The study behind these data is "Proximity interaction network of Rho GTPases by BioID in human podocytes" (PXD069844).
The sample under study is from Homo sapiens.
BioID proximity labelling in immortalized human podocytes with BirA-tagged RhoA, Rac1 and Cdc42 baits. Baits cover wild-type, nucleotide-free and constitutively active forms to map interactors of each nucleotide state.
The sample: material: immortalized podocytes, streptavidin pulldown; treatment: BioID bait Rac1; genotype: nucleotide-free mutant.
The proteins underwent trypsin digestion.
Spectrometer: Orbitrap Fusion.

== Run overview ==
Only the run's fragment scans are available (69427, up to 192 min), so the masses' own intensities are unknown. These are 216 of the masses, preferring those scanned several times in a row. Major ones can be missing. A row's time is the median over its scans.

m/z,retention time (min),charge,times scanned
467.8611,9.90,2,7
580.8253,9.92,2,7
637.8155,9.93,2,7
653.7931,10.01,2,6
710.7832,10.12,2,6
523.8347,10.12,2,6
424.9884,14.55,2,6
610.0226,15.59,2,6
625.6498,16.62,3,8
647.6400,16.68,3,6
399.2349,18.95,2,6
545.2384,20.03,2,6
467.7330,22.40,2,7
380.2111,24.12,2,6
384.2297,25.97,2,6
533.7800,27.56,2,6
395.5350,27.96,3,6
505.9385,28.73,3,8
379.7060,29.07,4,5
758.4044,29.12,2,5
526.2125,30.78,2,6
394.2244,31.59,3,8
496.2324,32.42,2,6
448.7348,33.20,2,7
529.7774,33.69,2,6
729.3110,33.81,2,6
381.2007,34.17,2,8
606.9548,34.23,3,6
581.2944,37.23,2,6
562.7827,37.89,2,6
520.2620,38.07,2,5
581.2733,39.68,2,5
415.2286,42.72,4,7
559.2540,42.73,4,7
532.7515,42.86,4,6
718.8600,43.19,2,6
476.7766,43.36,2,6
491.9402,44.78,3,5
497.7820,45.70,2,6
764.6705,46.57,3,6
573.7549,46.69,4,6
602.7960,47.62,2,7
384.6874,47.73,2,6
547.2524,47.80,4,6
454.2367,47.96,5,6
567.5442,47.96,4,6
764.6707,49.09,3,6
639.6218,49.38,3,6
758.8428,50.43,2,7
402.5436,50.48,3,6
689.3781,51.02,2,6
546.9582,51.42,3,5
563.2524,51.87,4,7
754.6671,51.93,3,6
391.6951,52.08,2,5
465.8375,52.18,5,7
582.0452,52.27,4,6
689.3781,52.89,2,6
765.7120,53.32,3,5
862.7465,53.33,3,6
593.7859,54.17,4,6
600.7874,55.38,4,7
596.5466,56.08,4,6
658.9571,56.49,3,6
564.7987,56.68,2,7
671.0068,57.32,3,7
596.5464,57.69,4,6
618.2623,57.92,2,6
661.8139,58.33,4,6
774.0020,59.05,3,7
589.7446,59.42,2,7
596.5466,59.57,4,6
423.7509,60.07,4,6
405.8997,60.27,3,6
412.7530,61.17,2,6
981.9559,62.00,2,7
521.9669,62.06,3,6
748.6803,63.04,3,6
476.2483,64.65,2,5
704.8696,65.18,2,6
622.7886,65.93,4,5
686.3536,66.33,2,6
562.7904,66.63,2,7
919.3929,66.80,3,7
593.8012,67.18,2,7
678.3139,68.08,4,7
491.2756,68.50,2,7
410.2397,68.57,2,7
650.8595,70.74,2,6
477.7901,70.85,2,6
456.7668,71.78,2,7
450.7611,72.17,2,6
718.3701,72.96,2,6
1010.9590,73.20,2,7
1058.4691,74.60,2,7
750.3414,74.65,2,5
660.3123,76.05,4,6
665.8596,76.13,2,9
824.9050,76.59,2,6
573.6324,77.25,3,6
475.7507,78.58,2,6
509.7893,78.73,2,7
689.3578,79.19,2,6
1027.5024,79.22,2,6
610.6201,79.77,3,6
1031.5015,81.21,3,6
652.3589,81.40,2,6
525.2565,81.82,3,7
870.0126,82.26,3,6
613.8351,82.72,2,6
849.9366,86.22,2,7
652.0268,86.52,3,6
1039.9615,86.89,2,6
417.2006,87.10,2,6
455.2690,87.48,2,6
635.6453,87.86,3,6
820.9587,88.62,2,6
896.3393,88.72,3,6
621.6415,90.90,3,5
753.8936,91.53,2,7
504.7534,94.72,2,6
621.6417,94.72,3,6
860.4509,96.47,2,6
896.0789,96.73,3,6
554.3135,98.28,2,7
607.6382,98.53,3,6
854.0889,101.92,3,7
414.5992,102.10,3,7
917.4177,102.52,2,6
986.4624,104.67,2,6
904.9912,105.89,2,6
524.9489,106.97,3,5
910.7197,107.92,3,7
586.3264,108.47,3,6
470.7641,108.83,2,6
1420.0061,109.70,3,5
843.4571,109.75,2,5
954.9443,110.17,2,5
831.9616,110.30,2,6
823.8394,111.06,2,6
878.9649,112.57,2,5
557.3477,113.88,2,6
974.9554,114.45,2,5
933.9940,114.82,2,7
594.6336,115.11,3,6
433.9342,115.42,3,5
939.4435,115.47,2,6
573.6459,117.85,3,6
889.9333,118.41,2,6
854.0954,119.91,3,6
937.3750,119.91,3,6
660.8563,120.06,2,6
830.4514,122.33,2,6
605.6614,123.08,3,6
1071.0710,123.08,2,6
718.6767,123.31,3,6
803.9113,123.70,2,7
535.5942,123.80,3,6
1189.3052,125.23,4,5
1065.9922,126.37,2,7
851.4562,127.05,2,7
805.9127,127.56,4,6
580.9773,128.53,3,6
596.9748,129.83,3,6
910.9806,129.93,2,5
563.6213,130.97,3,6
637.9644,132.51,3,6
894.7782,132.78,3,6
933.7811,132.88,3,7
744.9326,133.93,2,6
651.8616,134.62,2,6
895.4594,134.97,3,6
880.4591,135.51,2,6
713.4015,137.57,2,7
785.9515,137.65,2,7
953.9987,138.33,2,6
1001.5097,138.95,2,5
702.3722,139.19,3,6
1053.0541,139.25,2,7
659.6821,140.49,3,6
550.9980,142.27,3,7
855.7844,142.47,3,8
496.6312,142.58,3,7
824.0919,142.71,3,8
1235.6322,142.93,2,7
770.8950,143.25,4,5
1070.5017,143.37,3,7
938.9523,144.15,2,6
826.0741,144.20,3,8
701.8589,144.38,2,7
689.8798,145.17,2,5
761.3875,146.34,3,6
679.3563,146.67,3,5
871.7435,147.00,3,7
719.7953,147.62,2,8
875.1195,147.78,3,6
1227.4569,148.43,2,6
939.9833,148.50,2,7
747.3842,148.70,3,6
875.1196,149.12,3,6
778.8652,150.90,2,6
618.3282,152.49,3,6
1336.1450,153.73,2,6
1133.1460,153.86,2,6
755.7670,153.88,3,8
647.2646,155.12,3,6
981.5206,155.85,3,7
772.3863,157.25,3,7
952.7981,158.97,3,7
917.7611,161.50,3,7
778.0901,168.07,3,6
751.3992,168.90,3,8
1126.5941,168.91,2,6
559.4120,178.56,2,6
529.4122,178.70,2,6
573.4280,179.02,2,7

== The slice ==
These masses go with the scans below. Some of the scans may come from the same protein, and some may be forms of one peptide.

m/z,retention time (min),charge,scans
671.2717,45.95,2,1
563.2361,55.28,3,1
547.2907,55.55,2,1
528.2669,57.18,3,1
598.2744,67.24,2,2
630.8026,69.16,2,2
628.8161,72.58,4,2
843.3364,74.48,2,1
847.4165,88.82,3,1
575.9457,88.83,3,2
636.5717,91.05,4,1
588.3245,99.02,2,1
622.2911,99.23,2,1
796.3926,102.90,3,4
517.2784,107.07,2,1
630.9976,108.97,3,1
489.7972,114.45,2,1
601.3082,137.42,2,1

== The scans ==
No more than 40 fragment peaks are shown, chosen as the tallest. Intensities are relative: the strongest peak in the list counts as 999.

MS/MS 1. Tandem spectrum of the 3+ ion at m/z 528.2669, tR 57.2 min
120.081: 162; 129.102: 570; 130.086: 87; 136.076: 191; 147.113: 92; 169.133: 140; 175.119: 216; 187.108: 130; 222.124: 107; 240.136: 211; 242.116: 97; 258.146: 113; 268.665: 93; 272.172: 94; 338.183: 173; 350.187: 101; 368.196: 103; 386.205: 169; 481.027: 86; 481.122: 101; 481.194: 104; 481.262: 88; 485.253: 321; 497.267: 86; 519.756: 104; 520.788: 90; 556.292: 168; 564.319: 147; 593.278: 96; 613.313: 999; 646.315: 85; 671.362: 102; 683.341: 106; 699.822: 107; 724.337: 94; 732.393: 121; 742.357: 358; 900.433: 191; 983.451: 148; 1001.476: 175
Fragment matches:
  175.119 y1 +R
  338.183 y2 +Y
  485.253 y3 +F
  556.292 y4 +A
  613.313 y5 +G
  742.357 y6 +E
  900.433 y8 +GT
  1001.476 y9 +T
  258.146 b2 +EK
  386.205 b3 +Q
  724.337 y6-18
  983.451 y9-18
  240.136 b2-18
  368.196 b3-18
  564.319 b5-18
  120.081 immonium F
  136.076 immonium Y
Top hit: EKQPVTGTEGAFYR
Match confidence: high
Runners-up: -
Protein: LIM and cysteine-rich domains protein 1 (LMCD1, Q9NZU5)

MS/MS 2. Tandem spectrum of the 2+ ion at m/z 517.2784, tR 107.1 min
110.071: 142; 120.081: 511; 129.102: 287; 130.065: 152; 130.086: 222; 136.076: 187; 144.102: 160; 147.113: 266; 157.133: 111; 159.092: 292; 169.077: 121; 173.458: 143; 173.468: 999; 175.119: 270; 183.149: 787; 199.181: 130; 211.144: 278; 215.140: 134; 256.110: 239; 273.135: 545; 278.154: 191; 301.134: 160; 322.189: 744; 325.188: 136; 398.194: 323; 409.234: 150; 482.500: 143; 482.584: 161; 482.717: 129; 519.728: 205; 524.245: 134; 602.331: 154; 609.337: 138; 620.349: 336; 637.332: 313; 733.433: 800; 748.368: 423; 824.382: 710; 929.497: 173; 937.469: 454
Fragment matches:
  147.113 y1 +K
  278.154 y2 +M
  620.349 y5 +QTI
  733.433 y6 +I
  301.134 b2 +NW
  129.102 y1-18
  130.086 y1-17
  602.331 y5-18
  273.135 a2
  159.092 immonium W
Top hit: NWIQTIMK
Match confidence: fairly high
Runners-up: -
Protein: Myosin phosphatase Rho-interacting protein (MPRIP, Q6WCQ1)

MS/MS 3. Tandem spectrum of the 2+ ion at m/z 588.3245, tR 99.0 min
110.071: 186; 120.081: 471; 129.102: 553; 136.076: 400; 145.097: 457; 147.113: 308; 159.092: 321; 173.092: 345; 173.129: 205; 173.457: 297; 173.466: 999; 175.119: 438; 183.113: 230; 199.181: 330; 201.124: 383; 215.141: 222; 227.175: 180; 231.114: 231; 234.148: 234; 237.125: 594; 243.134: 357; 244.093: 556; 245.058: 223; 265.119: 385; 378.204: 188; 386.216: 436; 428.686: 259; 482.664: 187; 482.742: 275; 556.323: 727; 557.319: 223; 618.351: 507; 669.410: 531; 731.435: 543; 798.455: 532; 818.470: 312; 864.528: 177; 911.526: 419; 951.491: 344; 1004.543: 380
Fragment matches:
  175.119 y1 +R
  386.216 y4 +PGG
  556.323 y6 +GL
  669.410 y7 +L
  798.455 y8 +E
  911.526 y9 +I
  265.119 b2 +TY
  378.204 b3 +I
  237.125 a2
  136.076 immonium Y
Top hit: TYIELGLPGGR
Match confidence: high
Runners-up: -
Protein: Protein FAM135A (FAM135A, Q9P2D6)

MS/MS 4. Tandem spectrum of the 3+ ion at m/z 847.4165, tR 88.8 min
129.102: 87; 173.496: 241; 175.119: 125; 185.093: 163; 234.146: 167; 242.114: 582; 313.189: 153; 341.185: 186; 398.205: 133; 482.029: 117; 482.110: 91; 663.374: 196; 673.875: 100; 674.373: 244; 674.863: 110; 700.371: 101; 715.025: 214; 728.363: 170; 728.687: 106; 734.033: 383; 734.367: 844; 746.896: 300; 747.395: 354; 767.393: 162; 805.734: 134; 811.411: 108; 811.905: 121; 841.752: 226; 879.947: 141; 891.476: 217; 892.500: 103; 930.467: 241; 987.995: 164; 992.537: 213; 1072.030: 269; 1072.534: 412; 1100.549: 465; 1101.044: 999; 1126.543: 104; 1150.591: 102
Fragment matches:
  175.119 y1 +R
  700.371 y6
  1126.543 y10
  746.896 y13^2+ +PLR
  811.411 y14^2+ +E
  879.947 y15^2+ +H
  930.467 y16^2+ +T
  987.995 y17^2+ +D
  1072.030 y19^2+ +PA
  1100.549 y20^2+ +G
  185.093 b2 +(+27.99)-VG
  242.114 b3 +G
  341.185 b4 +V
  398.205 b5 +G
  747.395 b15-18^2+
  811.905 b16-18^2+
  313.189 a4
  841.752 prec-17^3+
  1072.534 y19^2+ isotope
  1101.044 y20^2+ isotope
Top hit: (+27.99)-VGGVGPADTHEPLRPEAEPGELER
Match confidence: fairly high
Runners-up: -
Protein: Myosin phosphatase Rho-interacting protein (MPRIP, Q6WCQ1)

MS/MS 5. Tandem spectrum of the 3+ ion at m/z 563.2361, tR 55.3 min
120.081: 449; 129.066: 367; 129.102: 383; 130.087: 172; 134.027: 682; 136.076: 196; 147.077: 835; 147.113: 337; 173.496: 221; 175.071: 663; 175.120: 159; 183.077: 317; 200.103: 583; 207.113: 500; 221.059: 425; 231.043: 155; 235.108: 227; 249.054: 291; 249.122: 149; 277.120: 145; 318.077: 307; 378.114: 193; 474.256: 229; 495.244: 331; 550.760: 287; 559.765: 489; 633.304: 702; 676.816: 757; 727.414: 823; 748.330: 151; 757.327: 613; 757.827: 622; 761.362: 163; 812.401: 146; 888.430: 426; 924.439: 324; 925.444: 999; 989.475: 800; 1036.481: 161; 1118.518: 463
Fragment matches:
  147.113 y1 +K
  474.256 y4 +PTE
  727.414 y6 +PR
  888.430 y7 +C(+58.01)
  989.475 y8 +T
  495.244 y8^2+
  1118.518 y9 +E
  559.765 y9^2+
  633.304 y10^2+ +F
  676.816 y11^2+ +S
  757.327 y12^2+ +C(+58.01)
  175.071 b2 +SS
  129.102 y1-18
  130.087 y1-17
  550.760 y9-18^2+
  748.330 y12-18^2+
  318.077 b3-18
  147.077 a2
  207.113 int. SF-28
  221.059 int. SC(+58.01)-28
  231.043 int. SC(+58.01)-18
  235.108 int. SF
  249.054 int. SC(+58.01)
  277.120 int. FE
  120.081 immonium F
  757.827 y12^2+ isotope
Top hit: SSC(+58.01)SFETC(+58.01)PRPTEK
Match confidence: high
Runners-up: -
Protein: Myosin phosphatase Rho-interacting protein (MPRIP, Q6WCQ1)

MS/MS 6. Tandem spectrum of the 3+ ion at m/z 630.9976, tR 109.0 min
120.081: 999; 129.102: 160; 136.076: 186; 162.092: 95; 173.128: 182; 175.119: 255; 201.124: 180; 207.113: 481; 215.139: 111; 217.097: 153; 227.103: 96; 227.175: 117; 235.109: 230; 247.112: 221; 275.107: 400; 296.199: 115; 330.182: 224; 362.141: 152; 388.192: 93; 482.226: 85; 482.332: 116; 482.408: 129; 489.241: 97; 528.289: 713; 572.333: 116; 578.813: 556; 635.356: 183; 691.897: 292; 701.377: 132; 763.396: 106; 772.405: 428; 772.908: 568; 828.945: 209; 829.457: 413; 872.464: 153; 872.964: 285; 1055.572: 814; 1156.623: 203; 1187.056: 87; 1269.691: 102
Fragment matches:
  175.119 y1 +R
  572.333 y4 +HFI
  701.377 y5 +E
  1055.572 y8 +PEK
  528.289 y8^2+
  1156.623 y9 +T
  578.813 y9^2+
  1269.691 y10 +L
  635.356 y10^2+
  691.897 y11^2+ +I
  772.405 y12^2+ +C(+58.01)
  828.945 y13^2+ +L
  872.464 y14^2+ +S
  235.109 b2 +FS
  763.396 y12-18^2+
  217.097 b2-18
  330.182 b3-18
  207.113 a2
  173.128 int. SL-28
  201.124 int. SL
  215.139 int. LT
  227.103 int. PE
  227.175 int. IL
  247.112 int. LC(+58.01)-28
  275.107 int. LC(+58.01)
  362.141 int. SLC(+58.01)
  388.192 int. LC(+58.01)I
  489.241 int. C(+58.01)ILT
  120.081 immonium F
  772.908 y12^2+ isotope
  872.964 y14^2+ isotope
Top hit: FSLC(+58.01)ILTPEKEHFIR
Match confidence: high
Runners-up: -
Protein: Myosin phosphatase Rho-interacting protein (MPRIP, Q6WCQ1)

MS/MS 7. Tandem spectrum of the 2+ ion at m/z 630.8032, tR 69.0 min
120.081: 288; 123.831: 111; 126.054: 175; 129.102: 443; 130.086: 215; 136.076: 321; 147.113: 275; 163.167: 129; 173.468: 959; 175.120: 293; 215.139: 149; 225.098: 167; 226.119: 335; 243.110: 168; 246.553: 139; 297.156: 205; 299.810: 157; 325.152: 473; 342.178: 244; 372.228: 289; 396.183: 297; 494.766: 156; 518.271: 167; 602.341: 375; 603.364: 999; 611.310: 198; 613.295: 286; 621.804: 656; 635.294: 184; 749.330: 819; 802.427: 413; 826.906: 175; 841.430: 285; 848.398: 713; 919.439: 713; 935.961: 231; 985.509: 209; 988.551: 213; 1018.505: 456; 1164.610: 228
Fragment matches:
  175.120 y1 +R
  749.330 y6
  848.398 y7 +V
  919.439 y8 +A
  1018.505 y9 +V
  243.110 b2 +QN
  342.178 b3 +V
  225.098 b2-18
  325.152 b3-17
  621.804 prec-18^2+
Top hit: QNVAVNELC(+58.01)GR
Match confidence: high
Runners-up: -
Protein: Zyxin (ZYX, Q15942)

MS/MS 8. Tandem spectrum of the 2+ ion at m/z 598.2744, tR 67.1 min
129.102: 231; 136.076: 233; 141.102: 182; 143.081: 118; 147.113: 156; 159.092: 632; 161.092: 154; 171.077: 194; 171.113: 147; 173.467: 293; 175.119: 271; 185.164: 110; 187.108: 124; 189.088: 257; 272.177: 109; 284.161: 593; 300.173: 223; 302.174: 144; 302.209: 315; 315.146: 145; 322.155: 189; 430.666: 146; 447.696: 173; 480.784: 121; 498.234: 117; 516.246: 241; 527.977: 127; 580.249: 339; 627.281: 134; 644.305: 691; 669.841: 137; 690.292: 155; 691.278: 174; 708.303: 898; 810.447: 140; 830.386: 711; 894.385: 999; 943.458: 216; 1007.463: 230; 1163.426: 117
Fragment matches:
  175.119 y1 +R
  322.155 y2 +M(+15.99)
  580.249 y4 +EE
  708.303 y5 +Q
  894.385 y6 +W
  447.696 y6^2+
  1007.463 y7 +L
  189.088 b2 +ST
  302.174 b3 +L
  516.246 y4-64
  644.305 y5-64
  690.292 y5-18
  691.278 y5-17
  830.386 y6-64
  171.077 b2-18
  284.161 b3-18
  161.092 a2
  272.177 int. LW-28
  300.173 int. LW
  315.146 int. WQ
  159.092 immonium W
Top hit: STLWQEEM(+15.99)R
Match confidence: high
Runners-up: -
Protein: Myosin phosphatase Rho-interacting protein (MPRIP, Q6WCQ1)

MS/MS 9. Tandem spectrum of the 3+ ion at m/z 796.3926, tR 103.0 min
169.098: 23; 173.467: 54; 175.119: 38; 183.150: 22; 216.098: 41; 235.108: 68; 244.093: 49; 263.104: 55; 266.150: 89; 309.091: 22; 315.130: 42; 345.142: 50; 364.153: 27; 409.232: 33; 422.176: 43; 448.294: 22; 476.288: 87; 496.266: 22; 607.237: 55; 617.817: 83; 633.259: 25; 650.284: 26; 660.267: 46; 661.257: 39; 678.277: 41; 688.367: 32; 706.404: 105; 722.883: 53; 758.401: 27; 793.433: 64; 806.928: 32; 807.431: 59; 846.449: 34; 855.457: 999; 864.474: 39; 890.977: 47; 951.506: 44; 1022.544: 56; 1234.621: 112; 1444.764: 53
Fragment matches:
  175.119 y1 +R
  409.232 y3 +PH
  496.266 y4 +S
  706.404 y6 +PL
  793.433 y7 +S
  864.474 y8 +A
  951.506 y9 +S
  1022.544 y10 +A
  1234.621 y12 +PD
  617.817 y12^2+
  1444.764 y14 +PL
  722.883 y14^2+
  758.401 y15^2+ +A
  806.928 y16^2+ +P
  855.457 y17^2+ +P
  890.977 y18^2+ +A
  263.104 b2 +DF
  364.153 b3 +T
  607.237 b5 +NE
  678.277 b6 +A
  660.267 b6-18
  661.257 b6-17
  235.108 a2
  650.284 a6
  169.098 int. AP
  216.098 int. TN
  244.093 int. NE
  266.150 int. APP
  315.130 int. NEA
  345.142 int. TNE
  476.288 int. PPAPL
  807.431 y16^2+ isotope
Top hit: DFTNEAPPAPLPDASASPLSPHR
Match confidence: high
Runners-up: -
Protein: Myosin phosphatase Rho-interacting protein (MPRIP, Q6WCQ1)

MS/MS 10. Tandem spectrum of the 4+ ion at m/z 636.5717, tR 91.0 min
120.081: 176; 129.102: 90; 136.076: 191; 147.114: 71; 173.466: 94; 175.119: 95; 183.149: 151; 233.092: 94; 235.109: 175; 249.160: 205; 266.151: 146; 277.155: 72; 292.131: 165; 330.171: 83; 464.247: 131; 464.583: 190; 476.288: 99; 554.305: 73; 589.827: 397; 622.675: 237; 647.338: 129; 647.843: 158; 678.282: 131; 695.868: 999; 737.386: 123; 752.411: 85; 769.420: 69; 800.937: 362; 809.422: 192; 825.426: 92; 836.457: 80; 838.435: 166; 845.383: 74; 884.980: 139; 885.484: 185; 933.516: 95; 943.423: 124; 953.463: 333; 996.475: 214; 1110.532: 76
Compared with scan 9, this peptide measures about 156.10 Da heavier. The peaks in common include that scan's b6 and y1. Moved by the same mass, divided by the ion's charge: scan 9's y12^2+ to 695.868 (y13^2+ here), y14^2+ to 800.937 (y15^2+ here), y15^2+ to 836.457 (y16^2+ here), y16^2+ to 884.980 (y17^2+ here), y17^2+ to 933.516 (y18^2+ here).
Fragment matches:
  175.119 y1 +R
  554.305 y10^2+
  589.827 y11^2+ +A
  647.338 y12^2+ +D
  695.868 y13^2+ +P
  464.247 y13^3+
  752.411 y14^2+ +L
  800.937 y15^2+ +P
  836.457 y16^2+ +A
  884.980 y17^2+ +P
  933.516 y18^2+ +P
  622.675 y18^3+
  678.282 b6
  943.423 b9 +PPA
  235.109 a2
  266.151 int. APP
  476.288 int. PPAPL
  120.081 immonium F
  464.583 y13^3+ isotope
  647.843 y12^2+ isotope
  885.484 y17^2+ isotope
Top hit: DFTNEAPPAPLPDASASPLSPHRR
Match confidence: fairly high
Runners-up: -
Protein: Myosin phosphatase Rho-interacting protein (MPRIP, Q6WCQ1)

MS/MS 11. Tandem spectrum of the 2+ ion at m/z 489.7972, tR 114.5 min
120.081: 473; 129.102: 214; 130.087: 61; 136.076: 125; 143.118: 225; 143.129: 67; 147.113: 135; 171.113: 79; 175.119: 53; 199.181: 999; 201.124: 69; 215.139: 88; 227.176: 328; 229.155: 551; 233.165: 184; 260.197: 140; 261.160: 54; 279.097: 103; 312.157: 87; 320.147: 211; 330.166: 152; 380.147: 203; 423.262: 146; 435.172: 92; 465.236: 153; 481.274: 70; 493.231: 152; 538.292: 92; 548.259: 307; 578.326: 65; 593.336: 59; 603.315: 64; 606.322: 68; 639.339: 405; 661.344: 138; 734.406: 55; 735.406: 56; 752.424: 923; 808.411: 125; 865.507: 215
Fragment matches:
  147.113 y1 +K
  260.197 y2 +L
  423.262 y3 +Y
  538.292 y4 +D
  639.339 y5 +T
  752.424 y6 +L
  865.507 y7 +L
  227.176 b2 +LL
  129.102 y1-18
  130.087 y1-17
  734.406 y6-18
  735.406 y6-17
  199.181 a2
  215.139 int. LT
  279.097 int. DY
  312.157 int. LTD-18
  330.166 int. LTD
  380.147 int. TDY
  493.231 int. LTDY
  136.076 immonium Y
Top hit: LLLTDYLK
Match confidence: high
Runners-up: -
Protein: FYVE, RhoGEF and PH domain-containing protein 6 (FGD6, Q6ZV73)

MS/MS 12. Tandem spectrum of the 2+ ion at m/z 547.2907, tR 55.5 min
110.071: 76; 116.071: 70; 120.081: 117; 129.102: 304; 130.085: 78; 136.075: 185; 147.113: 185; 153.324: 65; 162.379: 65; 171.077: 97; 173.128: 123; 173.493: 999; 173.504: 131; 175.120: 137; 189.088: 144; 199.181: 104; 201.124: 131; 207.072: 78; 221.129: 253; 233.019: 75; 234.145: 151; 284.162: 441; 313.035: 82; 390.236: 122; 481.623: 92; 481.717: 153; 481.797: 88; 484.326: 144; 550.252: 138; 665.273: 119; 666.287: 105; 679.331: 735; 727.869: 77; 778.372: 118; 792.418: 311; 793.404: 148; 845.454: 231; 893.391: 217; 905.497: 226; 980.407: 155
Fragment matches:
  147.113 y1 +K
  234.145 y2 +S
  390.236 y4 +GV
  679.331 y7 +SSD
  792.418 y8 +I
  905.497 y9 +L
  189.088 b2 +ST
  129.102 y1-18
  130.085 y1-17
  171.077 b2-18
  284.162 b3-18
Top hit: STLISSDGVSK
Match confidence: high
Runners-up: -
Protein: FYVE, RhoGEF and PH domain-containing protein 6 (FGD6, Q6ZV73)

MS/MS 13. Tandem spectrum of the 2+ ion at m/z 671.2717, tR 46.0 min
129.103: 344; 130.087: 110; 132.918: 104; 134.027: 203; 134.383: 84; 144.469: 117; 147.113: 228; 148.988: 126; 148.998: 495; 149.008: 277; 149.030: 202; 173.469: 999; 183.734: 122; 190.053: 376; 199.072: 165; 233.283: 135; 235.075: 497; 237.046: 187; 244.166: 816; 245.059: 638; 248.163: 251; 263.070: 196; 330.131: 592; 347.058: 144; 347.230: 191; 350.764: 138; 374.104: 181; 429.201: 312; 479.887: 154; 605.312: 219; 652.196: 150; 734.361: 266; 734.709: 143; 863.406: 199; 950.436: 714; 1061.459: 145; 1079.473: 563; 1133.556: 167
Fragment matches:
  147.113 y1 +K
  248.163 y2 +T
  347.230 y3 +V
  605.312 y5 +EE
  734.361 y6 +E
  863.406 y7 +E
  950.436 y8 +S
  1079.473 y9 +E
  263.070 b2 +C(+58.01)T
  129.103 y1-18
  130.087 y1-17
  1061.459 y9-18
  245.059 b2-18
  374.104 b3-18
  134.027 a1
  235.075 a2
Top hit: C(+58.01)TESEEEEVTK
Match confidence: high
Runners-up: -
Protein: Ubiquitin carboxyl-terminal hydrolase 14 (USP14, P54578)

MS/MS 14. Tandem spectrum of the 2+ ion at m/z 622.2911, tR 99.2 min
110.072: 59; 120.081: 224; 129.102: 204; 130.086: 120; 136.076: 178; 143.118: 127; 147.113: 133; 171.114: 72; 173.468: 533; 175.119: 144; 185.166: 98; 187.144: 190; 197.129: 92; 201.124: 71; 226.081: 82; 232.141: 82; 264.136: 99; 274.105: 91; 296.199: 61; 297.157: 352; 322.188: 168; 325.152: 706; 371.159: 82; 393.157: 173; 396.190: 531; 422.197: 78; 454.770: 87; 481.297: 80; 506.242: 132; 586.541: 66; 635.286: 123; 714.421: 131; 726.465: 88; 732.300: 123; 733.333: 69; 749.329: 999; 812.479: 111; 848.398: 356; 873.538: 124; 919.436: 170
Against scan 7, this peptide measures about 17.02 Da lighter. Shared peaks include that scan's y1, y6, y7 and y8. Shifted by that mass: that scan's b2 to 226.081, b3 to 325.152.
Fragment matches:
  175.119 y1 +R
  232.141 y2 +G
  393.157 y3 +C(+58.01)
  506.242 y4 +L
  635.286 y5 +E
  749.329 y6 +N
  848.398 y7 +V
  919.436 y8 +A
  226.081 b2 +(-17.03)-QN
  325.152 b3 +V
  396.190 b4 +A
  732.300 y6-17
  297.157 a3
  143.118 int. VA-28
  171.114 int. VA
Top hit: (-17.03)-QNVAVNELC(+58.01)GR
Match confidence: high
Runners-up: -
Protein: Zyxin (ZYX, Q15942)

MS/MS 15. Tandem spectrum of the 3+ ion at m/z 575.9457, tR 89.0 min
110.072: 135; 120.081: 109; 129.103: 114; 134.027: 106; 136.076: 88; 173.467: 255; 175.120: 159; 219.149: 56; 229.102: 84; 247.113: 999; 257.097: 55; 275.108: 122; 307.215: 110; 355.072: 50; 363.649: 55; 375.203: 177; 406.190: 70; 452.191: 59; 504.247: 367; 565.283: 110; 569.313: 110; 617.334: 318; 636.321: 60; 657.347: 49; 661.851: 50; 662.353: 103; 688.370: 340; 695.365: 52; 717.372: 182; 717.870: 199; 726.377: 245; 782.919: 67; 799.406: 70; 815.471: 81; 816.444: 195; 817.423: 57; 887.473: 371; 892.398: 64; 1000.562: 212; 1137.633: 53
Fragment matches:
  175.120 y1 +R
  375.203 y3 +AE
  504.247 y4 +E
  617.334 y5 +L
  688.370 y6 +A
  816.444 y7 +Q
  887.473 y8 +A
  1000.562 y9 +L
  1137.633 y10 +H
  569.313 y10^2+
  661.851 y12^2+ +NA
  726.377 y13^2+ +E
  782.919 y14^2+ +L
  275.108 b2 +C(+58.01)L
  363.649 b6^2+
  799.406 y7-17
  717.372 y13-18^2+
  717.870 y13-17^2+
  257.097 b2-18
  892.398 b8-18
  134.027 a1
  247.113 a2
  452.191 int. ENAH
  110.072 immonium H
Top hit: C(+58.01)LENAHLAQALEAER
Match confidence: high
Runners-up: -
Protein: Myosin phosphatase Rho-interacting protein (MPRIP, Q6WCQ1)

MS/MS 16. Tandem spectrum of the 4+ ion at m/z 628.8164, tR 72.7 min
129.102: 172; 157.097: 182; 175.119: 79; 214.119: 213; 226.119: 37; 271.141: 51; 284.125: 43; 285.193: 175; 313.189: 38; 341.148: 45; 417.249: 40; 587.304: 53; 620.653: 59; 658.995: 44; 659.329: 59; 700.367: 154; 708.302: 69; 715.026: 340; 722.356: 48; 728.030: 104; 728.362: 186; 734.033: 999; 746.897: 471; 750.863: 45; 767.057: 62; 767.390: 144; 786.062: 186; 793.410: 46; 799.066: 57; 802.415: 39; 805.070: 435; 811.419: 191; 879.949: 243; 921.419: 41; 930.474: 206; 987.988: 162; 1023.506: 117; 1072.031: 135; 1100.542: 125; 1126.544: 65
Relative to scan 4, this peptide measures about 27.99 Da lighter. The peaks in common include that scan's y10, y13^2+, y14^2+, y15^2+, y16^2+, y17^2+, y19^2+ and y20^2+. Shifted by that mass: scan 4's b2 to 157.097, b3 to 214.119, b4 to 313.189.
Fragment matches:
  175.119 y1 +R
  417.249 y3 +LE
  700.367 y6 +PGE
  1126.544 y10
  746.897 y13^2+ +PLR
  811.419 y14^2+ +E
  879.949 y15^2+ +H
  930.474 y16^2+ +T
  620.653 y16^3+
  987.988 y17^2+ +D
  658.995 y17^3+
  1023.506 y18^2+ +A
  1072.031 y19^2+ +P
  715.026 y19^3+
  1100.542 y20^2+ +G
  734.033 y20^3+
  767.057 y21^3+ +V
  786.062 y22^3+ +G
  805.070 y23^3+ +G
  157.097 b2 +VG
  214.119 b3 +G
  313.189 b4 +V
  802.415 y14-18^2+
  129.102 a2
  285.193 a4
  226.119 int. GPA
  271.141 int. GGVG
  284.125 int. PAD
  341.148 int. GPAD
  659.329 y17^3+ isotope
  767.390 y21^3+ isotope
Top hit: VGGVGPADTHEPLRPEAEPGELER
Match confidence: high
Runners-up: -
Protein: Myosin phosphatase Rho-interacting protein (MPRIP, Q6WCQ1)

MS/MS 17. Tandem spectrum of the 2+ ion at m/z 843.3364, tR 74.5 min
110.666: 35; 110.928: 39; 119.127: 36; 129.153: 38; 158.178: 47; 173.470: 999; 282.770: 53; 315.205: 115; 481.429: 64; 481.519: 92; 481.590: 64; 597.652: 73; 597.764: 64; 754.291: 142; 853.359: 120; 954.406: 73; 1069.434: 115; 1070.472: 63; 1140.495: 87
Fragment matches:
  754.291 y6
  853.359 y7 +V
  954.406 y8 +T
  1069.434 y9 +D
Top hit: EEGETADTVGC(+58.01)C(+58.01)SLR
Match confidence: fairly high
Runners-up: -
Protein: DNA topoisomerase 1 (TOP1, P11387)

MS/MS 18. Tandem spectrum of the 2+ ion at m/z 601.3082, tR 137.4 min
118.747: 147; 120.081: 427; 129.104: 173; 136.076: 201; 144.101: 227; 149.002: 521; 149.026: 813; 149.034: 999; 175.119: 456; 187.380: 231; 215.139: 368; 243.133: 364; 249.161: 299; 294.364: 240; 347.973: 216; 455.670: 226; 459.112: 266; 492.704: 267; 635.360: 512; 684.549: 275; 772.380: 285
Fragment matches: none made
Top hit: unidentified

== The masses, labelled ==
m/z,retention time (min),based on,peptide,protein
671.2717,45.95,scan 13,C(+58.01)TESEEEEVTK,USP14
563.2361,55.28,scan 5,SSC(+58.01)SFETC(+58.01)PRPTEK,MPRIP
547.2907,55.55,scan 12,STLISSDGVSK,FGD6
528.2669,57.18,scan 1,EKQPVTGTEGAFYR,LMCD1
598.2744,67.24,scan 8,STLWQEEM(+15.99)R,MPRIP
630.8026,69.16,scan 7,QNVAVNELC(+58.01)GR,ZYX
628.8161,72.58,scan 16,VGGVGPADTHEPLRPEAEPGELER,MPRIP
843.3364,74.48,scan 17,EEGETADTVGC(+58.01)C(+58.01)SLR,TOP1
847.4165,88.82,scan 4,(+27.99)-VGGVGPADTHEPLRPEAEPGELER,MPRIP
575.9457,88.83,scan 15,C(+58.01)LENAHLAQALEAER,MPRIP
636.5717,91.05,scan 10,DFTNEAPPAPLPDASASPLSPHRR,MPRIP
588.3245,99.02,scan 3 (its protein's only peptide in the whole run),TYIELGLPGGR,FAM135A (rests on one peptide)
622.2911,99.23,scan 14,(-17.03)-QNVAVNELC(+58.01)GR,ZYX
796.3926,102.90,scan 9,DFTNEAPPAPLPDASASPLSPHR,MPRIP
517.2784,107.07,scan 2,NWIQTIMK,MPRIP
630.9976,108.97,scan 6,FSLC(+58.01)ILTPEKEHFIR,MPRIP
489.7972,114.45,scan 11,LLLTDYLK,FGD6
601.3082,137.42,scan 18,unknown,-

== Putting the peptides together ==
- Scans 2, 4, 5, 6, 8, 9, 10, 15 and 16: 8 peptides of Myosin phosphatase Rho-interacting protein (MPRIP, Q6WCQ1). These scans cover residues 117-131, 201-209, 346-369, 473-480, 501-514, 560-583 and 831-845 of its 1025 residues.
- Scans 11 and 12: 2 peptides of FYVE, RhoGEF and PH domain-containing protein 6 (FGD6, Q6ZV73). These scans cover residues 281-291 and 1024-1031 of its 1430 residues.